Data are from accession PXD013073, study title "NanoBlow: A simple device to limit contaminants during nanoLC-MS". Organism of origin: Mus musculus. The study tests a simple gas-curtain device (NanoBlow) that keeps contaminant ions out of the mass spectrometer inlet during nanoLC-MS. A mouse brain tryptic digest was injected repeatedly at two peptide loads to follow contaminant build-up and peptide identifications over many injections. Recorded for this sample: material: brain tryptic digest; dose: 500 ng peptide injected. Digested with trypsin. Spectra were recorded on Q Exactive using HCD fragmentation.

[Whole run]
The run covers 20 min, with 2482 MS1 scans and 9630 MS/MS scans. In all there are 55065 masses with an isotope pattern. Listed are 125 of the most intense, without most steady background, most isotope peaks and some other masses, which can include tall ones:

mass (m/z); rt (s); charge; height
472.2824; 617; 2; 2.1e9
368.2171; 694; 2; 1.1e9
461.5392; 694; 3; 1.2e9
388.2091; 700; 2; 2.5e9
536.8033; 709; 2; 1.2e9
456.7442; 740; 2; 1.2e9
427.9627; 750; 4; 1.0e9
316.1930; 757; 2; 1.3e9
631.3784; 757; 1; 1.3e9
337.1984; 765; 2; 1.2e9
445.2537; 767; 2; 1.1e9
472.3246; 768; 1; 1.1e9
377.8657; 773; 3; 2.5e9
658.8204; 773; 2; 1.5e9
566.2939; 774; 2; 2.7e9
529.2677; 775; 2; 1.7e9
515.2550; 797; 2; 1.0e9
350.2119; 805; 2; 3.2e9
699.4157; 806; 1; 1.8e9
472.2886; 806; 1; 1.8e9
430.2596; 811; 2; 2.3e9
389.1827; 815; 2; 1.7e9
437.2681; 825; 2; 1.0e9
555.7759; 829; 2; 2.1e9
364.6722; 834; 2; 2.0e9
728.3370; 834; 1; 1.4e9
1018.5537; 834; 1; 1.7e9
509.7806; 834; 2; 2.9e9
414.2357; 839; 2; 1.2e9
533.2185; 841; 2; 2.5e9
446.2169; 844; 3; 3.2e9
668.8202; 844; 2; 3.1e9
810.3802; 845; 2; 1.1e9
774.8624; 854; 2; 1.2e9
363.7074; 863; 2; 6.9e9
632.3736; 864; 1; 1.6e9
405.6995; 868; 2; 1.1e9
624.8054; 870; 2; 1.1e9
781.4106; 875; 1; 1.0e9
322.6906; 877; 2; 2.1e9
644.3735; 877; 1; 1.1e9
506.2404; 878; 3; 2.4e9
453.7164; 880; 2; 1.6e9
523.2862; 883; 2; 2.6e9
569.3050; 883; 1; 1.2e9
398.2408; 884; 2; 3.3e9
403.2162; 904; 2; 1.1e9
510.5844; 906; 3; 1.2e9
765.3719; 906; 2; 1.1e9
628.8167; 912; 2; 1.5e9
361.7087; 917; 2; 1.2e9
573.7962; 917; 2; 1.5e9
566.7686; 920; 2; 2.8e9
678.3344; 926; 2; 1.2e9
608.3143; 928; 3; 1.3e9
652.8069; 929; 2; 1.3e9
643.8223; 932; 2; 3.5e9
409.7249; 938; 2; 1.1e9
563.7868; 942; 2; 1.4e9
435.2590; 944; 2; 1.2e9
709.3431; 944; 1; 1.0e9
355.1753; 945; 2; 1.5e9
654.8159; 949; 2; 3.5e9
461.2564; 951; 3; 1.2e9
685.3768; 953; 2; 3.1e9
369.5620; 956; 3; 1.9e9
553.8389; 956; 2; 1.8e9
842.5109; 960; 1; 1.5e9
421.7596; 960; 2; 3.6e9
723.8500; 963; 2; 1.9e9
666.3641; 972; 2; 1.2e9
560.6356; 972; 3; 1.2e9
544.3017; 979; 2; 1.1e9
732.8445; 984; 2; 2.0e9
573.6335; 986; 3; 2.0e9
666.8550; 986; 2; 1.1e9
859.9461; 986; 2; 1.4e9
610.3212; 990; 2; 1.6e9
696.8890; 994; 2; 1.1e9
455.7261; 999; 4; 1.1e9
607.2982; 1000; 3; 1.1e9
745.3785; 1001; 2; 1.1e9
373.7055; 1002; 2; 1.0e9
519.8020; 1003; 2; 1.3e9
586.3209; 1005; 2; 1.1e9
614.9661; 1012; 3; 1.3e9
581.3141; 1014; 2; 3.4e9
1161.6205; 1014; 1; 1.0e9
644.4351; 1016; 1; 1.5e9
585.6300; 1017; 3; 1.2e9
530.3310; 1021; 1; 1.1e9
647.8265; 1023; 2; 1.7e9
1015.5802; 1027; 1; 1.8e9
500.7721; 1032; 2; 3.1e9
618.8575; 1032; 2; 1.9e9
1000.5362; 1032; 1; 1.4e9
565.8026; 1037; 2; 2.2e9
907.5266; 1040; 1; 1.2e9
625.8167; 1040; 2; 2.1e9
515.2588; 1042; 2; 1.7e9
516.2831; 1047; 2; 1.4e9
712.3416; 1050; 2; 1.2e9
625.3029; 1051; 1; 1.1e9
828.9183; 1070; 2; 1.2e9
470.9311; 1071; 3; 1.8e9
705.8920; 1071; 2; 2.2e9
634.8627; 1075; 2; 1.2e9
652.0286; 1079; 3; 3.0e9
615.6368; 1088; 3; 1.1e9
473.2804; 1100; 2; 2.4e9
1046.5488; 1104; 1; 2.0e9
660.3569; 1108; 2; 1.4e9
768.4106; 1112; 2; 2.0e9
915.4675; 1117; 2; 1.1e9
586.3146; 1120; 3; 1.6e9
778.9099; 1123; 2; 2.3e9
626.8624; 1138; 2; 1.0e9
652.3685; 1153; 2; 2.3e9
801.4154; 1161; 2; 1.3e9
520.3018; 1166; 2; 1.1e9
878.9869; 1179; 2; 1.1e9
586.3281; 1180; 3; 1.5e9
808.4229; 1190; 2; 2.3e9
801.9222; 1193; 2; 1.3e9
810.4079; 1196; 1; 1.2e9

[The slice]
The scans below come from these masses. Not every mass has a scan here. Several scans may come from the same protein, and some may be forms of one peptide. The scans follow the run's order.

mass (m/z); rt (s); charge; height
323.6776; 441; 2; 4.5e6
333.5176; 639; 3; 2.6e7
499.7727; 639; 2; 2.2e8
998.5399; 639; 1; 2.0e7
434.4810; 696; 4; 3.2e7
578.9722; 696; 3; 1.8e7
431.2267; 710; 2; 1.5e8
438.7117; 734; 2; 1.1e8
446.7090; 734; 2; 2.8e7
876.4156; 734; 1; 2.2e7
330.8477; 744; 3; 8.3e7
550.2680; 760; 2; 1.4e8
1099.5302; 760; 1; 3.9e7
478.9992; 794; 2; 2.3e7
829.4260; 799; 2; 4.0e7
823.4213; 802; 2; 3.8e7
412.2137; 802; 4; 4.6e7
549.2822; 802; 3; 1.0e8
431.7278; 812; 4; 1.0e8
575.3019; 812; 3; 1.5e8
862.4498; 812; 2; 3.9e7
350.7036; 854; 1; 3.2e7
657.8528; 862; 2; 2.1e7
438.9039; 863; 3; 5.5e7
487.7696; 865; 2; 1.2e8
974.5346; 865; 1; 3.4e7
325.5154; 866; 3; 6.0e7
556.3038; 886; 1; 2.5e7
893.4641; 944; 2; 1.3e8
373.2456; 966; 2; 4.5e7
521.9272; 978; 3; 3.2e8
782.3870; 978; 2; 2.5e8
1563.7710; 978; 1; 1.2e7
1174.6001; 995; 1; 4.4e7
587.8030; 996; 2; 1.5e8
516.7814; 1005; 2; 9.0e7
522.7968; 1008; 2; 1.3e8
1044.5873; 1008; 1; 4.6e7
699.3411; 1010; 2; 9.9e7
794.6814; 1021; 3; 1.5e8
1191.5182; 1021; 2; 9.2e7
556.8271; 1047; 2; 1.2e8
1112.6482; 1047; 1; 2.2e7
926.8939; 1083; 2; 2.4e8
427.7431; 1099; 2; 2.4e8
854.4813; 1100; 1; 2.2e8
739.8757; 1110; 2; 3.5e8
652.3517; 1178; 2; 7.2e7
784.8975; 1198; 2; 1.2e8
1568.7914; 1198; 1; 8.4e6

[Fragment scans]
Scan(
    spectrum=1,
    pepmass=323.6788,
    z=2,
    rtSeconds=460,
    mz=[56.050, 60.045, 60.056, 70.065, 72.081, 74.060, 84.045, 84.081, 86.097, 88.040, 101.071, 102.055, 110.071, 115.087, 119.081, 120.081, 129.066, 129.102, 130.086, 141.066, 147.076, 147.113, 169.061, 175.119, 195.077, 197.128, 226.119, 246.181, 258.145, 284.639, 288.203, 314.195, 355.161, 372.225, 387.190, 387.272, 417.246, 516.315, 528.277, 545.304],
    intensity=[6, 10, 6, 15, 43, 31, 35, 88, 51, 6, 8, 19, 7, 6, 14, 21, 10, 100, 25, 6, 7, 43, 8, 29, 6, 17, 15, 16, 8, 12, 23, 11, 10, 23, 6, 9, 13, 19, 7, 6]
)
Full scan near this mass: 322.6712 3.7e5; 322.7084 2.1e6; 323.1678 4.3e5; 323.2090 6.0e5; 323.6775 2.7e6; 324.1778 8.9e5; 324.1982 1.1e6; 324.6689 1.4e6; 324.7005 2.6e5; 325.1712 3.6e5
What it could be:
1. TVGGGQK	good, 90%
Source protein: Multifunctional procollagen lysine hydroxylase and glycosyltransferase LH3 (Plod3, Q9R0E1)
Explained peaks:
72.081 → immonium V
74.060 → a1+
84.045 → immonium Q-NH3
84.081 → immonium K-NH3
101.071 → immonium Q
129.102 → y1-H2O+
130.086 → y1-NH3+
147.113 → y1+
258.145 → b3+
528.277 → y6-NH3+
545.304 → y6+

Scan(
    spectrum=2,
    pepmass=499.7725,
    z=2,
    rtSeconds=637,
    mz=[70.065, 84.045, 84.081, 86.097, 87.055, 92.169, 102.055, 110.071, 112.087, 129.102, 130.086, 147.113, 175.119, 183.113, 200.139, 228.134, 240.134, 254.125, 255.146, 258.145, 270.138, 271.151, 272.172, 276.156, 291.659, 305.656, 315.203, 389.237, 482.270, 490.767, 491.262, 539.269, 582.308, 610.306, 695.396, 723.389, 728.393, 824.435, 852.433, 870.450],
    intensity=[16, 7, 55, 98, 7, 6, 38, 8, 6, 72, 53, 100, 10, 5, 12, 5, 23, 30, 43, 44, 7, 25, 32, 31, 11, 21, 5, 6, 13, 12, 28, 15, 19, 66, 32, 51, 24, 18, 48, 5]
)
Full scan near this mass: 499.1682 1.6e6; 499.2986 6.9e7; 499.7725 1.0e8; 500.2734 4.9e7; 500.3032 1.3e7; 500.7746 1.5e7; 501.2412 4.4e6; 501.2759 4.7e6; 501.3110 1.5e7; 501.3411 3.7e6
What it could be:
1. NRPGNALEK	firm, 99%
Source protein: Cytochrome b-c1 complex subunit 1, mitochondrial (Uqcrc1, Q9CZ13)
Explained peaks:
70.065 → immonium P
84.045 → immonium E-H2O
84.081 → immonium K-NH3
86.097 → immonium L/I
87.055 → a1+
102.055 → immonium E
112.087 → immonium R-NH3
129.102 → y1-H2O+
130.086 → y1-NH3+
147.113 → y1+
254.125 → b2-NH3+
258.145 → y2-H2O+
270.138 → b5++
271.151 → b2+
276.156 → y2+
305.656 → b6++
389.237 → y3+
490.767 → p-H2O++
491.262 → p-NH3++
539.269 → b5+
582.308 → a6+
610.306 → b6+
695.396 → a7+
723.389 → b7+
728.393 → y7+
824.435 → a8+
852.433 → b8+

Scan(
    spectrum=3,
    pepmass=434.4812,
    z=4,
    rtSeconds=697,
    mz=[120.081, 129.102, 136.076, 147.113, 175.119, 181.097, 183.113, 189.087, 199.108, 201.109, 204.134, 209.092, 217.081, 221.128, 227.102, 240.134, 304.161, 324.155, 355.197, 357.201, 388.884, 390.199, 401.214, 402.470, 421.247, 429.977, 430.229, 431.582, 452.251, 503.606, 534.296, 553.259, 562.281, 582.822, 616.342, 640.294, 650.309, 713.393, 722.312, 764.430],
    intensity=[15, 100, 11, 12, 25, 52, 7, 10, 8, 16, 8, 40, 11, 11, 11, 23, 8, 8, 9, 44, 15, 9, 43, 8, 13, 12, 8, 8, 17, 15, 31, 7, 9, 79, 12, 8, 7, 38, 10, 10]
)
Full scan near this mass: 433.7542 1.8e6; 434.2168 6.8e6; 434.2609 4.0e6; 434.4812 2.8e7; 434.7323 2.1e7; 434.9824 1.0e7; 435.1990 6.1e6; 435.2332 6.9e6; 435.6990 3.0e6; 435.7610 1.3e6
What it could be:
1. EPSEKPPEKPSKPER	firm, 99%
Source protein: Microtubule-associated protein 1A (Map1a, Q9QYR6)
Explained peaks:
175.119 → y1+
189.087 → internal-SE-CO
199.108 → a2+
201.109 → y3++
209.092 → b2-H2O+
217.081 → internal-SE
227.102 → b2+
304.161 → y2+
324.155 → internal-PPE
355.197 → internal-EKP
357.201 → y6++
388.884 → y10+++
401.214 → y3+
421.247 → y7++
429.977 → p-H2O++++
430.229 → p-H2O++++ 13C
431.582 → y11+++
452.251 → internal-EKPP
503.606 → y13+++
534.296 → y9++
553.259 → b5-H2O+
582.822 → y10++
616.342 → y5+
650.309 → b6-H2O+
713.393 → y6+

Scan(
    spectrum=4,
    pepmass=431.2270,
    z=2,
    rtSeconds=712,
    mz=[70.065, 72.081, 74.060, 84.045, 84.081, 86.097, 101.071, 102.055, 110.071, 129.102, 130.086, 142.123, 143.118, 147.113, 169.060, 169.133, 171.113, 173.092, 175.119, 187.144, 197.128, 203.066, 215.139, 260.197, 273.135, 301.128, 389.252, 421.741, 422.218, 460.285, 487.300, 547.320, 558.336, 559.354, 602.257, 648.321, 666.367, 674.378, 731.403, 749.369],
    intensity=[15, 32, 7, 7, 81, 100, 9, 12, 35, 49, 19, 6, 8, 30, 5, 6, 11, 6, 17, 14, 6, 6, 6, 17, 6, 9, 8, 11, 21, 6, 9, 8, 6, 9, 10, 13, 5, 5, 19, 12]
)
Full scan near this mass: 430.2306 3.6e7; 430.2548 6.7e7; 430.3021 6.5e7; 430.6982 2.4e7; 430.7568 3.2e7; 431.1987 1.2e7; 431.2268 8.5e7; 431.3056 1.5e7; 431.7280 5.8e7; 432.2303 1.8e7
What it could be:
1. HYTEAIK	firm, 99%
Source protein: Stress-induced-phosphoprotein 1 (Stip1, Q60864)
Explained peaks:
74.060 → immonium T
84.045 → immonium E-H2O
84.081 → immonium K-NH3
86.097 → immonium L/I
102.055 → immonium E
110.071 → immonium H
129.102 → y1-H2O+
130.086 → y1-NH3+
147.113 → y1+
260.197 → y2+
273.135 → a2+
301.128 → b2+
422.218 → p-H2O++
602.257 → b5+

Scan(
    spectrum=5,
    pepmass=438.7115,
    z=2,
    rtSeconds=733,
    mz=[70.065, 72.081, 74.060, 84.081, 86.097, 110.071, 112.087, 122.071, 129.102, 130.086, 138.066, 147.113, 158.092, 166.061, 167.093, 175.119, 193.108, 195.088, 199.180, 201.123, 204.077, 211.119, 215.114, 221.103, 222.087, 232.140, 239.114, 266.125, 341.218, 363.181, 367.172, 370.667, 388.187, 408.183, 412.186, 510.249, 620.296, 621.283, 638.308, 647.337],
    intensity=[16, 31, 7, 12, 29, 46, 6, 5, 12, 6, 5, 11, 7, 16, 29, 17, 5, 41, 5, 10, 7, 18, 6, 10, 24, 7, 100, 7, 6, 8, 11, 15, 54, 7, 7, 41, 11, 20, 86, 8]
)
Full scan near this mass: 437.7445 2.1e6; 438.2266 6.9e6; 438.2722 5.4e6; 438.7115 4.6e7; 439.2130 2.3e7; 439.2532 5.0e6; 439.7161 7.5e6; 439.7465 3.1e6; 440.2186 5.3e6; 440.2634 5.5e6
What it could be:
1. THQFMGR	firm, 99%
Source protein: Sodium/potassium-transporting ATPase subunit beta-2 (Atp1b2, P14231)
Explained peaks:
74.060 → a1+
110.071 → immonium H
112.087 → immonium R-NH3
158.092 → y1-NH3+
175.119 → y1+
211.119 → a2+
215.114 → y2-NH3+
221.103 → b2-H2O+
232.140 → y2+
239.114 → b2+
266.125 → internal-HQ
363.181 → y3+
367.172 → b3+
388.187 → y6++
510.249 → y4+
621.283 → y5-NH3+
638.308 → y5+

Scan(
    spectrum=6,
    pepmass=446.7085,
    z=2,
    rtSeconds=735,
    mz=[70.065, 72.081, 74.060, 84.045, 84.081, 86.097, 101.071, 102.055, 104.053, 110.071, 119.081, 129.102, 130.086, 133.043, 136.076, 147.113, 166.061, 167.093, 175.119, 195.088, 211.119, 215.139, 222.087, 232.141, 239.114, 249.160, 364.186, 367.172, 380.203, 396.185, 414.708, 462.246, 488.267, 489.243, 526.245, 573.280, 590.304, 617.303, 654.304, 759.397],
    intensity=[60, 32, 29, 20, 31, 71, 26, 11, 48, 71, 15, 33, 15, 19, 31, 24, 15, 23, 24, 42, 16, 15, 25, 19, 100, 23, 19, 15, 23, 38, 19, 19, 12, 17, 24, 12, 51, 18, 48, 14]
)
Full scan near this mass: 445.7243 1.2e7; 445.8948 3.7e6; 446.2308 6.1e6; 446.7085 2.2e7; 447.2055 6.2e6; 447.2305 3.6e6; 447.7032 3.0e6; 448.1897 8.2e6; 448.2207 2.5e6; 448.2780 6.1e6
Relative to scan 5, this peptide measures about 15.99 Da heavier. The peaks in common include scan 5's b2+, b3+, y1+ and y2+. Shifted by that mass, divided by the ion's charge: that scan's y4+ to 526.245, y5+ to 654.304, y6++ to 396.185.
What it could be:
1. THQFM[+15.9949]GR	firm, 99%
Source protein: Sodium/potassium-transporting ATPase subunit beta-2 (Atp1b2, P14231)
Explained peaks:
74.060 → a1+
84.045 → immonium Q-NH3
101.071 → immonium Q
104.053 → immonium M
110.071 → immonium H
175.119 → y1+
211.119 → a2+
232.141 → y2+
239.114 → b2+
364.186 → y6-CH4SO++
367.172 → b3+
396.185 → y6++
414.708 → p-CH4SO++
462.246 → y4-CH4SO+
526.245 → y4+
590.304 → y5-CH4SO+
654.304 → y5+

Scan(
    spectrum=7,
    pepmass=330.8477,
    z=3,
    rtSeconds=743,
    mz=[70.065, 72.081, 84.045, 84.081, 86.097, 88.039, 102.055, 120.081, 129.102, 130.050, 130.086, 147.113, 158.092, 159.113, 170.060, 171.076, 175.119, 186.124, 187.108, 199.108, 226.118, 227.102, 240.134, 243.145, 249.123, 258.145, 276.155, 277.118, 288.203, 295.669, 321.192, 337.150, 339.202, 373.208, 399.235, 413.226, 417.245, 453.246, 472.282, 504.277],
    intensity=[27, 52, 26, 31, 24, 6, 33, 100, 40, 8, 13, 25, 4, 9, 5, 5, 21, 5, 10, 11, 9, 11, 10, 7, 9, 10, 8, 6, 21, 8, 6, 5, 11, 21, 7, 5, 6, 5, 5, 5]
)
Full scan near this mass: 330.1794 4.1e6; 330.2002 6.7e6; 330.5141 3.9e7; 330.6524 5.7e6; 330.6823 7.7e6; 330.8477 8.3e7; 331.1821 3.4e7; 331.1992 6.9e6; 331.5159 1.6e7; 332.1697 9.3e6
What it could be:
1. FENKVPEK	firm, 99%
Source protein: Cytochrome c oxidase subunit 7A2, mitochondrial (Cox7a2, P48771)
Explained peaks:
70.065 → immonium P
72.081 → immonium V
84.045 → immonium E-H2O
84.081 → immonium K-NH3
102.055 → immonium E
120.081 → immonium F
129.102 → y1-H2O+
130.086 → y1-NH3+
147.113 → y1+
187.108 → y3++
199.108 → internal-PE-CO
227.102 → internal-PE
243.145 → internal-NK
249.123 → a2+
258.145 → y2-H2O+
276.155 → y2+
277.118 → b2+
373.208 → y3+
413.226 → y7-H2O++

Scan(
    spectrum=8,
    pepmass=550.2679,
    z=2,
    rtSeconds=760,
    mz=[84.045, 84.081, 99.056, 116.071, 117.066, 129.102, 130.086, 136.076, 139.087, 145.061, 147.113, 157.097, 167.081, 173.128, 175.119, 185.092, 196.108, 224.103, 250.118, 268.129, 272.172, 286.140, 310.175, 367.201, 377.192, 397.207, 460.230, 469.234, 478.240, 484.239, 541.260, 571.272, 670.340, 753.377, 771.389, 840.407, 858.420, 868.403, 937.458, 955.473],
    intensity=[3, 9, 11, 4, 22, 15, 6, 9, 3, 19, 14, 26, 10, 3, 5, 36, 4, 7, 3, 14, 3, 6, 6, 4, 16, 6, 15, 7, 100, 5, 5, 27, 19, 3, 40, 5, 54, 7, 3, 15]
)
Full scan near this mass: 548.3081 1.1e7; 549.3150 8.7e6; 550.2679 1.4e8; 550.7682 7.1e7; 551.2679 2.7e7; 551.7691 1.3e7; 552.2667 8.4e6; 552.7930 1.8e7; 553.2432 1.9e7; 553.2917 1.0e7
What it could be:
1. GSPSTVSSSYK	firm, 99%
Source protein: Neurofilament medium polypeptide (Nefm, P08553)
Explained peaks:
84.081 → immonium K-NH3
117.066 → a2+
129.102 → y1-H2O+
130.086 → y1-NH3+
136.076 → immonium Y
145.061 → b2+
147.113 → y1+
157.097 → internal-SP-CO
167.081 → internal-SP-H2O
185.092 → internal-SP
224.103 → b3-H2O+
286.140 → y5++
310.175 → y2+
377.192 → y7-H2O++
397.207 → y3+
469.234 → y9-H2O++
478.240 → y9++
484.239 → y4+
541.260 → p-H2O++
571.272 → y5+
670.340 → y6+
753.377 → y7-H2O+
771.389 → y7+
840.407 → y8-H2O+
858.420 → y8+
937.458 → y9-H2O+
955.473 → y9+

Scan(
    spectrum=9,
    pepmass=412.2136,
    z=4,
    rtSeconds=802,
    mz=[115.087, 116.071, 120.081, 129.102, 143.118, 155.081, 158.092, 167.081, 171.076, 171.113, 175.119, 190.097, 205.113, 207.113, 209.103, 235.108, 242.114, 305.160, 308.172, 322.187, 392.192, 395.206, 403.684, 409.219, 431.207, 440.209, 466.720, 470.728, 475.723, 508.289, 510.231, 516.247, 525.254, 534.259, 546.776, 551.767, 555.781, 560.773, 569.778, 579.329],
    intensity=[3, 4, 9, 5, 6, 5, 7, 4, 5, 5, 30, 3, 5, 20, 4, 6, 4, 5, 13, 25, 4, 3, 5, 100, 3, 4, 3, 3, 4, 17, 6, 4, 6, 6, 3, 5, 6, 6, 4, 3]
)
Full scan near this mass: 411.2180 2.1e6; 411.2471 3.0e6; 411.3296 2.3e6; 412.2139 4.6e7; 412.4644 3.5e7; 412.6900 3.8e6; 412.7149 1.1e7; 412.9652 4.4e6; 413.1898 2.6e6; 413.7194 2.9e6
What it could be:
1. VAHSDKPGSTSAVSFR	firm, 99%
Source protein: Vesicle-associated membrane protein-associated protein A (Vapa, Q9WV55)
Explained peaks:
120.081 → immonium F
143.118 → a2+
155.081 → internal-PG
158.092 → y1-NH3+
171.113 → b2+
175.119 → y1+
205.113 → y3++
207.113 → internal-SF-CO
209.103 → internal-AH
235.108 → internal-SF
242.114 → internal-PGS
305.160 → y2-NH3+
308.172 → b3+
322.187 → y2+
392.192 → y3-NH3+
395.206 → b4+
409.219 → y3+
508.289 → y4+
510.231 → b5+
525.254 → b11-H2O++
534.259 → b11++
560.773 → b12-H2O++
569.778 → b12++
579.329 → y5+

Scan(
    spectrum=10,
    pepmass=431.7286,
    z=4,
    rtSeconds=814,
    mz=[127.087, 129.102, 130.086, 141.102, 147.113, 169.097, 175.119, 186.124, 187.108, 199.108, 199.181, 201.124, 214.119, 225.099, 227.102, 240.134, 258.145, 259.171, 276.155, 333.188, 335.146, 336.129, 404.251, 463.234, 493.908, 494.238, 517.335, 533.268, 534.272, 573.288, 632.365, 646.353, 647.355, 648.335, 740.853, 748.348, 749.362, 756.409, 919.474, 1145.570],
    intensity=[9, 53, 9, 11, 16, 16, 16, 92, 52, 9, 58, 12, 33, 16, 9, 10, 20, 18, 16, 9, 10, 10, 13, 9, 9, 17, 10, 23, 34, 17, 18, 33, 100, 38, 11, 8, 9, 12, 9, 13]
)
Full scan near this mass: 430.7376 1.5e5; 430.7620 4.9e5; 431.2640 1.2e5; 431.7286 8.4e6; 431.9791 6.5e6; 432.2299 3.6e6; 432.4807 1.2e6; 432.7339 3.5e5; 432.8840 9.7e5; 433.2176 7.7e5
What it could be:
1. LIQSHPESAEDLKEK	firm, 99%
Source protein: Spectrin alpha chain, non-erythrocytic 1 (Sptan1, P16546)
Explained peaks:
129.102 → y1-H2O+
130.086 → y1-NH3+
147.113 → y1+
199.181 → a2+
258.145 → y2-H2O+
259.171 → y4++
276.155 → y2+
404.251 → y3+
517.335 → y4+
573.288 → y10++
632.365 → y5+
740.853 → y13-NH3++
749.362 → y13++
919.474 → y8+
1145.570 → y10+

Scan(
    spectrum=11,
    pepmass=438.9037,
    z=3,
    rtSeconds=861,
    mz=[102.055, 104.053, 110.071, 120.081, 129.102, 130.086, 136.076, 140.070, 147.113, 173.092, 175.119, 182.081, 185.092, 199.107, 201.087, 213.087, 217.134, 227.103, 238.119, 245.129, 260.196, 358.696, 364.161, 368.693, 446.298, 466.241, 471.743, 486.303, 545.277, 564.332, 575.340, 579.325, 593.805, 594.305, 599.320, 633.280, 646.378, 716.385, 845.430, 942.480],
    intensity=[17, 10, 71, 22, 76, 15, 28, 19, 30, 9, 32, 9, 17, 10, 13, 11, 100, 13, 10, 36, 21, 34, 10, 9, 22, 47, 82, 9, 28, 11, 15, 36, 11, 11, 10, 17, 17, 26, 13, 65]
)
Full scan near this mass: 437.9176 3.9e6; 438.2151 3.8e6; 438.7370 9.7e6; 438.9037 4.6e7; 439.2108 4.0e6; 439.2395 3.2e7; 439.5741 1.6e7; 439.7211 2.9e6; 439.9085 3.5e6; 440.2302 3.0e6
What it could be:
1. KPFPEHLYQR	firm, 99%
Source protein: Dihydropyrimidinase-related protein 1 (Crmp1, P97427)
Explained peaks:
102.055 → immonium E
110.071 → immonium H
120.081 → immonium F
136.076 → immonium Y
175.119 → y1+
199.107 → internal-PE-CO
217.134 → internal-PF-CO
227.103 → internal-PE
245.129 → internal-PF
358.696 → y5++
364.161 → internal-PEH
368.693 → b6++
466.241 → y3+
471.743 → y7++
545.277 → y8++
579.325 → y4+
593.805 → y9++
594.305 → y9++ 13C
599.320 → b5+
716.385 → y5+
845.430 → y6+
942.480 → y7+

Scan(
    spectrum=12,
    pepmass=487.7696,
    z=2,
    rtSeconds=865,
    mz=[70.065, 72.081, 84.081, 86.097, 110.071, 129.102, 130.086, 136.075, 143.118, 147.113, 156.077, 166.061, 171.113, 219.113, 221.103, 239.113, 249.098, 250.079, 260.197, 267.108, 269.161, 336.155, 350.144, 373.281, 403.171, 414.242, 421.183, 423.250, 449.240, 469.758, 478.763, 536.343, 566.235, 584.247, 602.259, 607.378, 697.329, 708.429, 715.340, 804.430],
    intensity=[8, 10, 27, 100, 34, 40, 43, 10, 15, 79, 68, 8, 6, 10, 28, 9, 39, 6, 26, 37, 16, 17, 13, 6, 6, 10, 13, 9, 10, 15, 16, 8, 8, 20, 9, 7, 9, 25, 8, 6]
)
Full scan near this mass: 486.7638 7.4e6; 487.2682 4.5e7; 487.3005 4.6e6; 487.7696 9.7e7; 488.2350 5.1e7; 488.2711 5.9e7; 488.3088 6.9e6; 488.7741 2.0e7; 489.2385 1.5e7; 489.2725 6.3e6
What it could be:
1. EHTAYLIK	firm, 99%
Source protein: Cytochrome b-c1 complex subunit 1, mitochondrial (Uqcrc1, Q9CZ13)
Explained peaks:
84.081 → immonium K-NH3
86.097 → immonium L/I
110.071 → immonium H
129.102 → y1-H2O+
130.086 → y1-NH3+
136.075 → immonium Y
147.113 → y1+
239.113 → a2+
249.098 → b2-H2O+
260.197 → y2+
267.108 → b2+
336.155 → internal-TAY
350.144 → b3-H2O+
373.281 → y3+
414.242 → y7-H2O++
421.183 → b4-H2O+
423.250 → y7++
449.240 → internal-TAYL
478.763 → p-H2O++
536.343 → y4+
584.247 → b5-H2O+
602.259 → b5+
607.378 → y5+
697.329 → b6-H2O+
708.429 → y6+
715.340 → b6+

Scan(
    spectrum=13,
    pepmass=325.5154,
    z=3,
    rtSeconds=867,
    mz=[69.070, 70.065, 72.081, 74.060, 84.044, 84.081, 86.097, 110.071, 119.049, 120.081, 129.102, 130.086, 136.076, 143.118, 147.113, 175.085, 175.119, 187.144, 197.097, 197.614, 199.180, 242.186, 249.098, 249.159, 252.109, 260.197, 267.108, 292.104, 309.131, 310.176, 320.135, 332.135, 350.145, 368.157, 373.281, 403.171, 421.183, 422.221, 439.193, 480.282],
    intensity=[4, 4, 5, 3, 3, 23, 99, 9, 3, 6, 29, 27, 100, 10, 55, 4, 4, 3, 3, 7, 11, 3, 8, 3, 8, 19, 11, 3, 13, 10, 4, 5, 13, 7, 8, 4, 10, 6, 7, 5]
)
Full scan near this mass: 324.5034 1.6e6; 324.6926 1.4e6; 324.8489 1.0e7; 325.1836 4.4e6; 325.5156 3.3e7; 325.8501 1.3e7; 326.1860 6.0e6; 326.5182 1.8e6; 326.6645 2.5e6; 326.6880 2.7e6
The same neutral mass as scan 12, in a different charge state and at about the same time. The peaks in common include that scan's b2+, y1+, y2+ and y3+.
What it could be:
1. EHTAYLIK	firm, 99%
Source protein: Cytochrome b-c1 complex subunit 1, mitochondrial (Uqcrc1, Q9CZ13)
Explained peaks:
74.060 → y1++
84.044 → immonium E-H2O
84.081 → immonium K-NH3
86.097 → immonium L/I
110.071 → immonium H
129.102 → y1-H2O+
130.086 → y1-NH3+
136.076 → immonium Y
147.113 → y1+
187.144 → y3++
242.186 → y2-H2O+
249.098 → b2-H2O+
260.197 → y2+
267.108 → b2+
350.145 → b3-H2O+
368.157 → b3+
373.281 → y3+
421.183 → b4-H2O+
439.193 → b4+

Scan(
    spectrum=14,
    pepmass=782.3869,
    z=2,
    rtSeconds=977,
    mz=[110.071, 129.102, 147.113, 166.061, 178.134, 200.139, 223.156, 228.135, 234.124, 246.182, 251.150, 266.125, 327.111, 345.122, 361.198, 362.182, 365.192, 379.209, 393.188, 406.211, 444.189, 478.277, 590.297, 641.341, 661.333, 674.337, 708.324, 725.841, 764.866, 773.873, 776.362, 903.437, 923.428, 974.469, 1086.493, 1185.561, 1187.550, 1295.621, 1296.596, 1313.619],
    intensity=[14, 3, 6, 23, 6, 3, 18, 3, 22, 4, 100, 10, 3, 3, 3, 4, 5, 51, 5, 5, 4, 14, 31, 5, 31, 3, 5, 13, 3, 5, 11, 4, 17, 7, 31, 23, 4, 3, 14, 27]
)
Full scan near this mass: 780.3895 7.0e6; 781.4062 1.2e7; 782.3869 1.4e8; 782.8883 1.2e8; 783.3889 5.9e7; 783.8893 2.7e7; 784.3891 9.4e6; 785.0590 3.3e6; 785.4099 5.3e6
What it could be:
1. LHQVYFDAPSC[+57.0215]VK	firm, 99%
Source protein: Synaptophysin (Syp, Q62277)
Explained peaks:
110.071 → immonium H
129.102 → y1-H2O+
147.113 → y1+
200.139 → internal-QV-CO
223.156 → a2+
228.135 → internal-QV
246.182 → y2+
251.150 → b2+
266.125 → internal-HQ
327.111 → internal-PSC[+57.0215]-H2O
345.122 → internal-PSC[+57.0215]
361.198 → b3-H2O+
362.182 → b3-NH3+
365.192 → internal-HQV
379.209 → b3+
406.211 → y3+
444.189 → internal-PSC[+57.0215]V
478.277 → b4+
590.297 → y5+
641.341 → b5+
661.333 → y6+
725.841 → y12++
773.873 → p-NH3++
776.362 → y7+
903.437 → b7+
923.428 → y8+
974.469 → b8+
1086.493 → y9+
1185.561 → y10+
1296.596 → y11-NH3+
1313.619 → y11+

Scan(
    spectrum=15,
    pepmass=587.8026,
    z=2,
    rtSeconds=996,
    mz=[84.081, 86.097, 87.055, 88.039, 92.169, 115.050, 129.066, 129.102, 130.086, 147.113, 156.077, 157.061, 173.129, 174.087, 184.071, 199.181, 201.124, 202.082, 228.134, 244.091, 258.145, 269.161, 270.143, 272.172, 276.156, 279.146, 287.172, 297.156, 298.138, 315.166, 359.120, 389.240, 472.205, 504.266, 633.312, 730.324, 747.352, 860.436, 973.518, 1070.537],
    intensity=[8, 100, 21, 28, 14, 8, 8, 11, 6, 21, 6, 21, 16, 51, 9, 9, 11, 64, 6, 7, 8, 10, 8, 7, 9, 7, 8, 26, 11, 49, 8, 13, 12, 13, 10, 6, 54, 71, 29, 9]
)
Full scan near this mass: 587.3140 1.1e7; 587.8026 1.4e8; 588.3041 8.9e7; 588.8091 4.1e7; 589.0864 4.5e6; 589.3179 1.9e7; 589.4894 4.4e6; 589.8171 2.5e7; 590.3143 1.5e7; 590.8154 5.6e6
What it could be:
1. NSLLNEDLEK	firm, 99%
Source protein: Protein kinase C and casein kinase substrate in neurons protein 1 (Pacsin1, Q61644)
Explained peaks:
84.081 → immonium K-NH3
86.097 → immonium L/I
87.055 → a1+
88.039 → immonium D
129.102 → y1-H2O+
130.086 → y1-NH3+
147.113 → y1+
173.129 → internal-SL-CO
174.087 → a2+
184.071 → b2-H2O+
201.124 → internal-SL
202.082 → b2+
228.134 → internal-LN
244.091 → internal-NE
258.145 → y2-H2O+
276.156 → y2+
287.172 → a3+
297.156 → b3-H2O+
298.138 → b3-NH3+
315.166 → b3+
359.120 → internal-NED
389.240 → y3+
472.205 → internal-LNED
504.266 → y4+
633.312 → y5+
730.324 → y6-NH3+
747.352 → y6+
860.436 → y7+
973.518 → y8+

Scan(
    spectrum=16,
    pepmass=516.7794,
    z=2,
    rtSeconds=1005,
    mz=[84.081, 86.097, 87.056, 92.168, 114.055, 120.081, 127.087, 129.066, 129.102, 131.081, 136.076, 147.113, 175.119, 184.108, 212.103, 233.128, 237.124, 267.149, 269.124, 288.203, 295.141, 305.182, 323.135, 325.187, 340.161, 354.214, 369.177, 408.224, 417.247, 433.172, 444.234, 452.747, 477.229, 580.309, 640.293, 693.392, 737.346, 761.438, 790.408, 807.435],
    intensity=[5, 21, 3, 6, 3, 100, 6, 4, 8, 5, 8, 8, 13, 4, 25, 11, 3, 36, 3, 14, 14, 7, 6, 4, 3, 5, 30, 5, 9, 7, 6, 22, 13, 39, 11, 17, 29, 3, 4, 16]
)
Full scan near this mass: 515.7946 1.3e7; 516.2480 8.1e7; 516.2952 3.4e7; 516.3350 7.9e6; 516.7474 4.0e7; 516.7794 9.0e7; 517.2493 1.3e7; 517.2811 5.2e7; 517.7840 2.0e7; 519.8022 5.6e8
What it could be:
1. AGPNIYELR	firm, 99%
Source protein: Protein NipSnap homolog 1 (Nipsnap1, O55125)
Explained peaks:
86.097 → immonium L/I
87.056 → immonium N
129.066 → b2+
136.076 → immonium Y
175.119 → y1+
269.124 → internal-GPN
288.203 → y2+
323.135 → b4-NH3+
325.187 → internal-PNI
340.161 → b4+
417.247 → y3+
444.234 → y7-NH3++
452.747 → y7++
580.309 → y4+
693.392 → y5+
790.408 → y6-NH3+
807.435 → y6+
Likely interfering peptide: FFPYGDASK, charge 2, m/z 516.25; its peaks: y1+ 147.113, y3+ 305.182, y5+ 477.229, y6+ 640.293, y7+ 737.346

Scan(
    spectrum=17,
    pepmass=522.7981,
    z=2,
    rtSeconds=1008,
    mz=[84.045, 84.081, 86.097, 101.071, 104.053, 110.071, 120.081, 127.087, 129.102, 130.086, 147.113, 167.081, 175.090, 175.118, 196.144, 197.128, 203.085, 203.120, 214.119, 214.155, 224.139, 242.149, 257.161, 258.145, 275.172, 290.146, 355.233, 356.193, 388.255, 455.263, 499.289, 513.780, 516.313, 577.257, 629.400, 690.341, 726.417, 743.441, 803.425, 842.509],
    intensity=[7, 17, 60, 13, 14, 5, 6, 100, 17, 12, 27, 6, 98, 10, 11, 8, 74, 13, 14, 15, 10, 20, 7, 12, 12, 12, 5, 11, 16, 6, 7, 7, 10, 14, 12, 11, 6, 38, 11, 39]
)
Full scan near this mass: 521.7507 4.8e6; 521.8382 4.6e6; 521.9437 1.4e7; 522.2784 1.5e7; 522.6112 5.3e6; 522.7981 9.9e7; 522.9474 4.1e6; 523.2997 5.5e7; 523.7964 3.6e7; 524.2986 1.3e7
What it could be:
1. AMVNLQIQK	firm, 99%
Source protein: CDGSH iron-sulfur domain-containing protein 1 (Cisd1, Q91WS0)
Explained peaks:
84.045 → immonium Q-NH3
84.081 → immonium K-NH3
86.097 → immonium L/I
101.071 → immonium Q
104.053 → immonium M
129.102 → y1-H2O+
130.086 → y1-NH3+
147.113 → y1+
175.090 → a2+
203.085 → b2+
214.119 → internal-VN
257.161 → y2-H2O+
258.145 → y2-NH3+
275.172 → y2+
356.193 → internal-NLQ
388.255 → y3+
455.263 → internal-VNLQ
499.289 → y4-NH3+
516.313 → y4+
629.400 → y5+
726.417 → y6-NH3+
743.441 → y6+
842.509 → y7+
Likely interfering peptide: QLLLTADDR, charge 2, m/z 522.79; its peaks: y1+ 175.118, b2+ 242.149, y2+ 290.146, b3+ 355.233, y5+ 577.257, y6+ 690.341, y7+ 803.425

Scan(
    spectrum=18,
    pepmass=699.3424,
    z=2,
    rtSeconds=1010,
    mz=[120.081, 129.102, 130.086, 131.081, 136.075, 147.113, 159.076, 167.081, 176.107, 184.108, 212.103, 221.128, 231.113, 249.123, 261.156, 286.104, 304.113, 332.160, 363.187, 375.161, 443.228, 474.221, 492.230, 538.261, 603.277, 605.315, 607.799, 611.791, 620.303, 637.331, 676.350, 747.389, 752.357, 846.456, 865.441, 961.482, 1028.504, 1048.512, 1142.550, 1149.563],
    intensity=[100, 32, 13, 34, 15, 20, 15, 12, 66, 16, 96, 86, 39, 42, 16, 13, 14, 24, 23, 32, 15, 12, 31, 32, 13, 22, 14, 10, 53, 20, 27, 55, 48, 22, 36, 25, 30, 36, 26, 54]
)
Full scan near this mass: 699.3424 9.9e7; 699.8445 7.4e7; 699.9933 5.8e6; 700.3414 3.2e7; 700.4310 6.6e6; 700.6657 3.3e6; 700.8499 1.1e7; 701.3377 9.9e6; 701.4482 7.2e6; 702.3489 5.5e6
What it could be:
1. FTTSDVAAIETDK	firm, 99%
Source protein: Hexokinase-1 (Hk1, P17710)
Explained peaks:
120.081 → immonium F
129.102 → y1-H2O+
130.086 → y1-NH3+
147.113 → y1+
221.128 → a2+
231.113 → b2-H2O+
249.123 → b2+
286.104 → internal-TSD-H2O
304.113 → internal-TSD
332.160 → b3-H2O+
363.187 → y3+
474.221 → y4-H2O+
492.230 → y4+
605.315 → y5+
676.350 → y6+
747.389 → y7+
846.456 → y8+
961.482 → y9+
1048.512 → y10+
1149.563 → y11+

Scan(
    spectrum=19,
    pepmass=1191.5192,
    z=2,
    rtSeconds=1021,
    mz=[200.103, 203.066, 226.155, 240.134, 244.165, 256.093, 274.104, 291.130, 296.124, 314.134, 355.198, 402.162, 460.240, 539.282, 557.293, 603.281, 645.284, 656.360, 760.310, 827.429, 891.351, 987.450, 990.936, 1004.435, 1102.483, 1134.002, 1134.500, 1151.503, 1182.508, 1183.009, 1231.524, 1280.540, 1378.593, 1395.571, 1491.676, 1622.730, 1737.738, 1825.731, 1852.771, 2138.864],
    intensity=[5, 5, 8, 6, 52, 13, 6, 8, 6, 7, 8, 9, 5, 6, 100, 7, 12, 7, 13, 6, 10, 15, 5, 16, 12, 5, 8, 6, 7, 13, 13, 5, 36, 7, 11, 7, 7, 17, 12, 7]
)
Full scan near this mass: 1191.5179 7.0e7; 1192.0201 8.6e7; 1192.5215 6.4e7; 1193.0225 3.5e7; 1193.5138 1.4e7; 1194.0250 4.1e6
What it could be:
1. DSAQKDDMIFEDC[+57.0215]GNVPSEPK	firm, 99%
Source protein: Sodium/potassium-transporting ATPase subunit beta-1 (Atp1b1, P14094)
Explained peaks:
200.103 → internal-AQ
203.066 → b2+
226.155 → y2-H2O+
244.165 → y2+
256.093 → b3-H2O+
274.104 → b3+
296.124 → internal-PSE-H2O
314.134 → internal-PSE
355.198 → y3-H2O+
402.162 → b4+
460.240 → y4+
539.282 → y5-H2O+
557.293 → y5+
645.284 → b6+
656.360 → y6+
760.310 → b7+
827.429 → y8+
891.351 → b8+
987.450 → y9+
990.936 → y17++
1004.435 → b9+
1102.483 → y10+
1134.002 → y20++
1134.500 → y20++ 13C
1151.503 → b10+
1182.508 → p-H2O++
1183.009 → p-NH3++
1231.524 → y11+
1280.540 → b11+
1378.593 → y12+
1395.571 → b12+
1491.676 → y13+
1622.730 → y14+
1737.738 → y15+
1825.731 → b16+
1852.771 → y16+
2138.864 → b19+

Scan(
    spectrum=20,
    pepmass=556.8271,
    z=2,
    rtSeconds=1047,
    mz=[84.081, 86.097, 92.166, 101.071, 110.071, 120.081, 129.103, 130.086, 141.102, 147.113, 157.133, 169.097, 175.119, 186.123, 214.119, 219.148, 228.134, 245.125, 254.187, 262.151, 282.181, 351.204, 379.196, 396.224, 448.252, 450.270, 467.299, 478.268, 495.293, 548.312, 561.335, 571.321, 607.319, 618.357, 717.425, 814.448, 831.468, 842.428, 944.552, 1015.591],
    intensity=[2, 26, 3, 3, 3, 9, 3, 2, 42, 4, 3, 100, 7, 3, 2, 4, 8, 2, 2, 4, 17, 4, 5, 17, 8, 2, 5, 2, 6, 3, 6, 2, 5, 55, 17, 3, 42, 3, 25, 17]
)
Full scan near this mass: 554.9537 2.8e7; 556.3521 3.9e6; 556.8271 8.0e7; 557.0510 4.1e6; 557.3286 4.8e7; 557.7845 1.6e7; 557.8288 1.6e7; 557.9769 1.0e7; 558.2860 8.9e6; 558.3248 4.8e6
What it could be:
1. PAINVGLSVSR	firm, 99%
Source protein: ATP synthase F(1) complex subunit alpha, mitochondrial (Atp5f1a, Q03265)
Explained peaks:
86.097 → immonium L/I
141.102 → a2+
169.097 → b2+
175.119 → y1+
186.123 → internal-NV-CO
214.119 → internal-NV
228.134 → internal-IN
245.125 → y2-NH3+
254.187 → a3+
262.151 → y2+
282.181 → b3+
379.196 → b4-NH3+
396.224 → b4+
448.252 → y4+
467.299 → a5+
478.268 → b5-NH3+
495.293 → b5+
548.312 → p-NH3++
561.335 → y5+
618.357 → y6+
717.425 → y7+
814.448 → y8-NH3+
831.468 → y8+
944.552 → y9+
1015.591 → y10+

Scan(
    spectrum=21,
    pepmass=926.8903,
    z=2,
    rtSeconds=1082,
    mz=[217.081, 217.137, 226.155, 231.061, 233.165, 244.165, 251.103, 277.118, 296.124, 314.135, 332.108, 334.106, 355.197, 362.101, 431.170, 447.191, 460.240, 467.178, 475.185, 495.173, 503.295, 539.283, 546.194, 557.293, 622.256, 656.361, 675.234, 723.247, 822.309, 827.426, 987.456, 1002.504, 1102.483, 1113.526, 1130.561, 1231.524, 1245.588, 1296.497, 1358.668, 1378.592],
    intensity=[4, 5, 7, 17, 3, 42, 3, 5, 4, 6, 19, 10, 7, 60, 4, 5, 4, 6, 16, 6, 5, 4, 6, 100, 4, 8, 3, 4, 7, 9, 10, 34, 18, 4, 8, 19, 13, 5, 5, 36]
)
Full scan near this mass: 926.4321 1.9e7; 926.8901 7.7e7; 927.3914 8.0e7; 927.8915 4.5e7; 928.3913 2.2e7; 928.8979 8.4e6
Compared with scan 19, this peptide measures about 529.26 Da lighter. Recurring here: that scan's y4+, y5+, y6+, y8+, y9+, y10+, y11+ and y12+. Moved by the same mass: that scan's b8+ to 362.101 (b3+ here), b9+ to 475.185 (b4+ here), b10+ to 622.256 (b5+ here), b16+ to 1296.497 (b11+ here).
What it could be:
1. DDMIFEDC[+57.0215]GNVPSEPK	firm, 99%
Source protein: Sodium/potassium-transporting ATPase subunit beta-1 (Atp1b1, P14094)
Explained peaks:
217.081 → internal-SE
226.155 → y2-H2O+
231.061 → b2+
244.165 → y2+
277.118 → internal-FE
296.124 → internal-PSE-H2O
314.135 → internal-PSE
334.106 → a3+
355.197 → y3-H2O+
362.101 → b3+
431.170 → internal-C[+57.0215]GNV
447.191 → a4+
460.240 → y4+
475.185 → b4+
539.283 → y5-H2O+
557.293 → y5+
622.256 → b5+
656.361 → y6+
827.426 → y8+
987.456 → y9+
1102.483 → y10+
1231.524 → y11+
1296.497 → b11+
1378.592 → y12+

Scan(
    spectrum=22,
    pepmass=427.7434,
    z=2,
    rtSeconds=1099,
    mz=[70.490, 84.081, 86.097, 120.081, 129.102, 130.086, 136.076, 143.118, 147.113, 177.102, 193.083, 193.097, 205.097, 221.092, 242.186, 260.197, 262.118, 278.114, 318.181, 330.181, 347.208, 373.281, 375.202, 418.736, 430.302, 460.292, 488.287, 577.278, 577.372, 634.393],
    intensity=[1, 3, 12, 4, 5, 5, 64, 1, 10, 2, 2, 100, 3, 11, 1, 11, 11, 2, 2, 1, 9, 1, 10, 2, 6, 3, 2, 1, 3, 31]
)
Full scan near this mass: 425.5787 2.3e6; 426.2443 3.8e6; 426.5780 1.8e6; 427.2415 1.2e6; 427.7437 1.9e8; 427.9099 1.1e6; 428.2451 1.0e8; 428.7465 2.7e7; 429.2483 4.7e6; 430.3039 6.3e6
What it could be:
1. GYGFGLIK	firm, 99%
Source protein: Non-selective voltage-gated ion channel VDAC1 (Vdac1, Q60932)
Explained peaks:
84.081 → immonium K-NH3
86.097 → immonium L/I
120.081 → immonium F
129.102 → y1-H2O+
130.086 → y1-NH3+
136.076 → immonium Y
147.113 → y1+
177.102 → internal-GF-CO
193.097 → a2+
205.097 → internal-GF
221.092 → b2+
242.186 → y2-H2O+
260.197 → y2+
262.118 → internal-GFG
278.114 → b3+
318.181 → internal-FGL
373.281 → y3+
375.202 → internal-GFGL
418.736 → p-H2O++
430.302 → y4+
577.278 → b6-H2O+
577.372 → y5+
634.393 → y6+

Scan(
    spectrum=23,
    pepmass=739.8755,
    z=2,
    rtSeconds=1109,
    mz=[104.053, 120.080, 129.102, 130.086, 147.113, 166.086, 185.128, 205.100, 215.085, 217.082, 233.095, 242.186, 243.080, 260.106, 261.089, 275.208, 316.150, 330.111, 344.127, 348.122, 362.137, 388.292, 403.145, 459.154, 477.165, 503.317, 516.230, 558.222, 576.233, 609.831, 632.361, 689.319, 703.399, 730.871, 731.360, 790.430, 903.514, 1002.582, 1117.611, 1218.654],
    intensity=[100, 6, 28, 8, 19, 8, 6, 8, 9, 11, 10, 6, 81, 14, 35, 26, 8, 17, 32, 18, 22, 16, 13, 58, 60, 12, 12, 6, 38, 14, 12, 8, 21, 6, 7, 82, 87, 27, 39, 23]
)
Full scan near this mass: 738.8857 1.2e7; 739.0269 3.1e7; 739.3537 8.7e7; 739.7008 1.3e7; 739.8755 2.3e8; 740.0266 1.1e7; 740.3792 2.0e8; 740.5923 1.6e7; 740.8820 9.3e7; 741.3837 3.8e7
What it could be:
1. [+42.0106]-SMTDVLSAEDIKK	firm, 99%
Source protein: Parvalbumin alpha (Pvalb, P32848)
Explained peaks:
104.053 → immonium M
129.102 → y1-H2O+
130.086 → y1-NH3+
147.113 → y1+
217.082 → internal-TD
233.095 → a2+
242.186 → internal-IK
243.080 → b2-H2O+
261.089 → b2+
275.208 → y2+
316.150 → internal-TDV
330.111 → internal-MTD-H2O
344.127 → b3-H2O+
348.122 → internal-MTD
362.137 → b3+
388.292 → y3+
403.145 → internal-SAED
459.154 → b4-H2O+
477.165 → b4+
503.317 → y4+
558.222 → b5-H2O+
576.233 → b5+
609.831 → y11++
632.361 → y5+
689.319 → b6+
703.399 → y6+
730.871 → p-H2O++
731.360 → p-NH3++
790.430 → y7+
903.514 → y8+
1002.582 → y9+
1117.611 → y10+
1218.654 → y11+

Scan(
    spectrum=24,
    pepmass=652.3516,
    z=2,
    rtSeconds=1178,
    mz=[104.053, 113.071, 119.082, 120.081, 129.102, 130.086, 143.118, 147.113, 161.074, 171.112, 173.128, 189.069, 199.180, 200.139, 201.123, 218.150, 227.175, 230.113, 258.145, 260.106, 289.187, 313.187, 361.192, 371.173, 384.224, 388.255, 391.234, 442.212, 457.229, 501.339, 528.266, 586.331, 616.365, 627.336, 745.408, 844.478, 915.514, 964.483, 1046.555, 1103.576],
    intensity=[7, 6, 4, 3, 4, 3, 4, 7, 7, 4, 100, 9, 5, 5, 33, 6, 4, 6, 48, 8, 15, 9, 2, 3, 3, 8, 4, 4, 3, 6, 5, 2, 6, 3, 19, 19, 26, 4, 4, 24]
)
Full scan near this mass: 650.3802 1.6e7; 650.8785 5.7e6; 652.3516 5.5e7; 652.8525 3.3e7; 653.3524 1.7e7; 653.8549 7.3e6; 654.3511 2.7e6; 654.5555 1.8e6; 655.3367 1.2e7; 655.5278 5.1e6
What it could be:
1. SLGMAVEDLVAAK	firm, 99%
Source protein: Ketimine reductase mu-crystallin (Crym, O54983)
Explained peaks:
104.053 → immonium M
129.102 → y1-H2O+
130.086 → y1-NH3+
143.118 → internal-LG-CO
147.113 → y1+
161.074 → internal-GM-CO
171.112 → internal-LG
173.128 → a2+
189.069 → internal-GM
200.139 → y2-H2O+
201.123 → b2+
218.150 → y2+
258.145 → b3+
260.106 → internal-GMA
289.187 → y3+
371.173 → b4-H2O+
388.255 → y4+
442.212 → b5-H2O+
457.229 → internal-VEDL
501.339 → y5+
616.365 → y6+
745.408 → y7+
844.478 → y8+
915.514 → y9+
1046.555 → y10+
1103.576 → y11+

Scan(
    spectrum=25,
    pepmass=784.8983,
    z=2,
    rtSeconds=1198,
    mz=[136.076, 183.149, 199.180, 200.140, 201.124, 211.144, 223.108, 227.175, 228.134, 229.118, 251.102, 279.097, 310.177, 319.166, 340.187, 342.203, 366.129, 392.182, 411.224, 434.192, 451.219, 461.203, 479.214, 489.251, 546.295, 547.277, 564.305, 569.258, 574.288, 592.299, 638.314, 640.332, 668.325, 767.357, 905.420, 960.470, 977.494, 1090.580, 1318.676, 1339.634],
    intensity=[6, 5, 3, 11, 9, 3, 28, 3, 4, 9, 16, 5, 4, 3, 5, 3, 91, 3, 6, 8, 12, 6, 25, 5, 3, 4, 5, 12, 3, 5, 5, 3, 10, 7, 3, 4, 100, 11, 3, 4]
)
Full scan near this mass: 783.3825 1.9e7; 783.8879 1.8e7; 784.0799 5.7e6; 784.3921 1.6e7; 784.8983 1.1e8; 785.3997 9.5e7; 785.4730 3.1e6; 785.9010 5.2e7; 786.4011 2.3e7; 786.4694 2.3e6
What it could be:
1. SYDLLPIENDVYK	firm, 99%
Source protein: Syntaxin-binding protein 1 (Stxbp1, O08599)
Explained peaks:
136.076 → immonium Y
183.149 → internal-LP-CO
199.180 → internal-LL-CO
201.124 → internal-DL-CO
211.144 → internal-LP
223.108 → a2+
227.175 → internal-LL
229.118 → internal-DL
251.102 → b2+
279.097 → internal-YD
310.177 → y2+
340.187 → internal-PIE
342.203 → internal-DLL
366.129 → b3+
392.182 → internal-YDL
451.219 → a4+
461.203 → b4-H2O+
479.214 → b4+
489.251 → y8++
564.305 → a5+
569.258 → internal-PIEND
574.288 → b5-H2O+
592.299 → b5+
638.314 → y5+
668.325 → internal-PIENDV
767.357 → y6+
960.470 → y8-NH3+
977.494 → y8+
1090.580 → y9+

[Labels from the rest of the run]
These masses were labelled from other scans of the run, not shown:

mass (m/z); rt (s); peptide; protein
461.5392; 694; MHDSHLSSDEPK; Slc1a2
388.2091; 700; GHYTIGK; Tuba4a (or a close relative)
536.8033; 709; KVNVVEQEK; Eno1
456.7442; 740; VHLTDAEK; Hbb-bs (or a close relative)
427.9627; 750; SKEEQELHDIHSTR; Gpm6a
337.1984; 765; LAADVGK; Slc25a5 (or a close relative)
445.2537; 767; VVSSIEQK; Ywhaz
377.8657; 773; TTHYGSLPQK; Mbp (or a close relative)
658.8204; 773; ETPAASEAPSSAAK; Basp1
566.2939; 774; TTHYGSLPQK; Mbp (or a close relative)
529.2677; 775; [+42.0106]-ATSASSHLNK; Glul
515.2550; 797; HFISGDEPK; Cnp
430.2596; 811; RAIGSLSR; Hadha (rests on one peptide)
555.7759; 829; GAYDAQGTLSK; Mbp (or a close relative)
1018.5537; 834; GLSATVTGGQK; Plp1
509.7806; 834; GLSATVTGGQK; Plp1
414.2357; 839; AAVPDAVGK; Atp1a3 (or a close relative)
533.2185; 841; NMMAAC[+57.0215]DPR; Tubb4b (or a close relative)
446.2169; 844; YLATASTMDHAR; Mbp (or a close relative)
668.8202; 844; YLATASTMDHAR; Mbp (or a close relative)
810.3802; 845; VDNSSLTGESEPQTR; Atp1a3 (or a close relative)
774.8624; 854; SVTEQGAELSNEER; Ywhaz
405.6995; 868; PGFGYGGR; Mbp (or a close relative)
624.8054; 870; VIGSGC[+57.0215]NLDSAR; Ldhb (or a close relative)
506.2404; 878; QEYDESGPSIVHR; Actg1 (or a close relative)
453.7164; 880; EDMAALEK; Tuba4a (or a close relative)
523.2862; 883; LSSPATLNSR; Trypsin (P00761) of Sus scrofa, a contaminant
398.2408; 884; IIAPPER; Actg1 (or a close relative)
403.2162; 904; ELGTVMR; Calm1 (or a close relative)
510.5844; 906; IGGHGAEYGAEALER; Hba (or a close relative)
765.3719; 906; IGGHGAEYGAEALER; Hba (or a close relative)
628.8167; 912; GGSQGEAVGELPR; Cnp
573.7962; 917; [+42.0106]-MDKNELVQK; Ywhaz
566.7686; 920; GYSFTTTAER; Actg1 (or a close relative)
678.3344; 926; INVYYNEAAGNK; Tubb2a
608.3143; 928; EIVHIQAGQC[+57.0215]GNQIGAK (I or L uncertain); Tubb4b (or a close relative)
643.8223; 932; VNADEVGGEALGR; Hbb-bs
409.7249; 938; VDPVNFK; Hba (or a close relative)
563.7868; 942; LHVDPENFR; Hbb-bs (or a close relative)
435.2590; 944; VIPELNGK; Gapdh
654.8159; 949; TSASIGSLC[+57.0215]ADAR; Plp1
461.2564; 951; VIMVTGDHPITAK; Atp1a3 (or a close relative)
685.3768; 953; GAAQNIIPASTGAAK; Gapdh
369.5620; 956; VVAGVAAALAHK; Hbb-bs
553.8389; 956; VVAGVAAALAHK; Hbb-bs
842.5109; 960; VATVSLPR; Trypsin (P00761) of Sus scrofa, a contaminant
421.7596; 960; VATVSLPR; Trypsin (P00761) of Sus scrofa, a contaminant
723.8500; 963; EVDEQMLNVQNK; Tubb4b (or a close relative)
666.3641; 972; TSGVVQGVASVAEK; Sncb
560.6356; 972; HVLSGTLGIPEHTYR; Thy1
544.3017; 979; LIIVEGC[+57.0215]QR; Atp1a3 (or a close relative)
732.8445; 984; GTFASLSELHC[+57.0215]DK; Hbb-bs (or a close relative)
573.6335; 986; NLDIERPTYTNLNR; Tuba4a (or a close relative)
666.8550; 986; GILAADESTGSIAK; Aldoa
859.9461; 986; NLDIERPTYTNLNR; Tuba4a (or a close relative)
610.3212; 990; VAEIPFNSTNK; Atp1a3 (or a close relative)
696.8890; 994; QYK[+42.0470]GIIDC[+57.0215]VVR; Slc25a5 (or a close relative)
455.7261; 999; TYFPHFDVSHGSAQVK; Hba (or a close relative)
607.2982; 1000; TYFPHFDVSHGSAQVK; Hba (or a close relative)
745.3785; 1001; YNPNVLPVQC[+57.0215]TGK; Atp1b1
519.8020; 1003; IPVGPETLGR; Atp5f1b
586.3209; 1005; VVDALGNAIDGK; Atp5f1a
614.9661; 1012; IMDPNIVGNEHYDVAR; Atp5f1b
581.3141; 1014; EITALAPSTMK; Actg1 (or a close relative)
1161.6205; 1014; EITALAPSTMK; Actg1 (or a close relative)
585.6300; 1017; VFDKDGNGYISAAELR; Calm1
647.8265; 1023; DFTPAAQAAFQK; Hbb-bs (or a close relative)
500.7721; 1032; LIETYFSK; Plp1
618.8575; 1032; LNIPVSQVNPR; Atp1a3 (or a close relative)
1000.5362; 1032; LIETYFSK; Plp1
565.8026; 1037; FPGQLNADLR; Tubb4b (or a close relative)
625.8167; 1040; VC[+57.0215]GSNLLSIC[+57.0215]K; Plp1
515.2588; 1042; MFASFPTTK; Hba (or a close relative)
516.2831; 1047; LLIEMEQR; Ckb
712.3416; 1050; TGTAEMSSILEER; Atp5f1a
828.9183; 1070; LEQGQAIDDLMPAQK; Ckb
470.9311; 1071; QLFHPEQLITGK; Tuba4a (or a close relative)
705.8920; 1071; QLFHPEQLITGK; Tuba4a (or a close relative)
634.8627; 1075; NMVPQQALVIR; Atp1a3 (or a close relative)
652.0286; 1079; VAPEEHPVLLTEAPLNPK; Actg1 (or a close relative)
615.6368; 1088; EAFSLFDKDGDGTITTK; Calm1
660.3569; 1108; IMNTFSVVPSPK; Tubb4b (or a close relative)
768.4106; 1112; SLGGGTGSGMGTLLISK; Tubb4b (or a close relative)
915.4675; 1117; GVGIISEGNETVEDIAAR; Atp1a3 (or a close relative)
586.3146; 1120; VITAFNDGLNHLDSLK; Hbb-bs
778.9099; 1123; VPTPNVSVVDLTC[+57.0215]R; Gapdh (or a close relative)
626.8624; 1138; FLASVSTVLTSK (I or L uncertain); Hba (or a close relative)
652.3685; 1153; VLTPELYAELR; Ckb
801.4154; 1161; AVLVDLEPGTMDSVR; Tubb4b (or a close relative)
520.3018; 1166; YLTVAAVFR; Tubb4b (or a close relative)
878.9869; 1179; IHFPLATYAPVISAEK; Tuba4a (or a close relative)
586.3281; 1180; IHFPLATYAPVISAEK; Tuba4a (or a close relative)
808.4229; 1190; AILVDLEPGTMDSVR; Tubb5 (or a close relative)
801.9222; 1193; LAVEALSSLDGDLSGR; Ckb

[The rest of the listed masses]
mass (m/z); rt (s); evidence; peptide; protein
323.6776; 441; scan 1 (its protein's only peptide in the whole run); TVGGGQK; Plod3 (rests on one peptide)
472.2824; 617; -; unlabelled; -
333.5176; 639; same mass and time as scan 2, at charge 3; NRPGNALEK; Uqcrc1
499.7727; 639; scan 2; NRPGNALEK; Uqcrc1
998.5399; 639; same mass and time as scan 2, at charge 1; NRPGNALEK; Uqcrc1
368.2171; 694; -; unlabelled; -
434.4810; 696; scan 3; EPSEKPPEKPSKPER; Map1a
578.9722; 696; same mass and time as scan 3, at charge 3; EPSEKPPEKPSKPER; Map1a
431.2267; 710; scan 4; HYTEAIK; Stip1
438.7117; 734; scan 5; THQFMGR; Atp1b2
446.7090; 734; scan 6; THQFM[+15.9949]GR; Atp1b2
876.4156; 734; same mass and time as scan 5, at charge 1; THQFMGR; Atp1b2
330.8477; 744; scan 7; FENKVPEK; Cox7a2
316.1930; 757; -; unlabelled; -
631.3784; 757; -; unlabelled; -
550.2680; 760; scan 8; GSPSTVSSSYK; Nefm
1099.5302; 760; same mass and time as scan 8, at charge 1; GSPSTVSSSYK; Nefm
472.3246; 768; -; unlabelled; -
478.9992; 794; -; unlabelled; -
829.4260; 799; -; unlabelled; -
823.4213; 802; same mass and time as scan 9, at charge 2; VAHSDKPGSTSAVSFR; Vapa
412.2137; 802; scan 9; VAHSDKPGSTSAVSFR; Vapa
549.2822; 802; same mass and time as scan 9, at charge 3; VAHSDKPGSTSAVSFR; Vapa
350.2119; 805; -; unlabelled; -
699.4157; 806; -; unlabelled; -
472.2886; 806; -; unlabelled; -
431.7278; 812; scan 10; LIQSHPESAEDLKEK; Sptan1
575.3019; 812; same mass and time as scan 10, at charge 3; LIQSHPESAEDLKEK; Sptan1
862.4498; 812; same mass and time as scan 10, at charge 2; LIQSHPESAEDLKEK; Sptan1
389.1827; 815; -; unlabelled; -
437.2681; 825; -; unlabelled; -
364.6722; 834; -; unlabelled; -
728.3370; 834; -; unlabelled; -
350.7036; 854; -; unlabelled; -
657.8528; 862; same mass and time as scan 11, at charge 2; KPFPEHLYQR; Crmp1
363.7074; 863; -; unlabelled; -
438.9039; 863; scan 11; KPFPEHLYQR; Crmp1
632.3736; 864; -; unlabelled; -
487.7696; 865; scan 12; EHTAYLIK; Uqcrc1
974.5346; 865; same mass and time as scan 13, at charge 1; EHTAYLIK; Uqcrc1
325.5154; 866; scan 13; EHTAYLIK; Uqcrc1
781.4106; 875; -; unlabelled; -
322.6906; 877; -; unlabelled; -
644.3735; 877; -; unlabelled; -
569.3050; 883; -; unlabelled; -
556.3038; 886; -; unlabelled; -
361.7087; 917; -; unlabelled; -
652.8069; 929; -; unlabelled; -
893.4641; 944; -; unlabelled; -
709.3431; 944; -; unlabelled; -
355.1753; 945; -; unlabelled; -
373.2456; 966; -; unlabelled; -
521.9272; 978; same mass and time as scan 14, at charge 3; LHQVYFDAPSC[+57.0215]VK; Syp
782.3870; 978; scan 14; LHQVYFDAPSC[+57.0215]VK; Syp
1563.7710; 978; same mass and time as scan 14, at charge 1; LHQVYFDAPSC[+57.0215]VK; Syp
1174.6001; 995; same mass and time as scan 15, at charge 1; NSLLNEDLEK; Pacsin1
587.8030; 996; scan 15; NSLLNEDLEK; Pacsin1
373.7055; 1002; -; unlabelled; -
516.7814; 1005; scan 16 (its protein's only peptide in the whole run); AGPNIYELR; Nipsnap1 (rests on one peptide)
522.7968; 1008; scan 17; AMVNLQIQK; Cisd1
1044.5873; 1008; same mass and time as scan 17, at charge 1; AMVNLQIQK; Cisd1
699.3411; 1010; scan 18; FTTSDVAAIETDK; Hk1
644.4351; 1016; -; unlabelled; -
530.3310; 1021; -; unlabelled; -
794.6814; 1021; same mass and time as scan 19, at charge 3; DSAQKDDMIFEDC[+57.0215]GNVPSEPK; Atp1b1
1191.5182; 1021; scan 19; DSAQKDDMIFEDC[+57.0215]GNVPSEPK; Atp1b1
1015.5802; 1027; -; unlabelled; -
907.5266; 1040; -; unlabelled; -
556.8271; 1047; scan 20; PAINVGLSVSR; Atp5f1a
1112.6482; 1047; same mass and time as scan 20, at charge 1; PAINVGLSVSR; Atp5f1a
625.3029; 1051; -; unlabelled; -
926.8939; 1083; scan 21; DDMIFEDC[+57.0215]GNVPSEPK; Atp1b1
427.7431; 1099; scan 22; GYGFGLIK; Vdac1
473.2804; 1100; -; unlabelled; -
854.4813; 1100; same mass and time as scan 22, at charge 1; GYGFGLIK; Vdac1
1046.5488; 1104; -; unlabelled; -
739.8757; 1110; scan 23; [+42.0106]-SMTDVLSAEDIKK; Pvalb
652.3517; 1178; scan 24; SLGMAVEDLVAAK; Crym
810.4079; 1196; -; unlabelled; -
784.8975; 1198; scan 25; SYDLLPIENDVYK; Stxbp1
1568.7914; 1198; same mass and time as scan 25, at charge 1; SYDLLPIENDVYK; Stxbp1

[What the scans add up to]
- Scans 2, 12 and 13: 2 peptides of Cytochrome b-c1 complex subunit 1, mitochondrial (Uqcrc1, Q9CZ13). These scans cover residues 103-111 and 127-134 of its 480 residues.
- Scans 19 and 21: 2 peptides of Sodium/potassium-transporting ATPase subunit beta-1 (Atp1b1, P14094). These scans cover residues 114-134 of its 304 residues.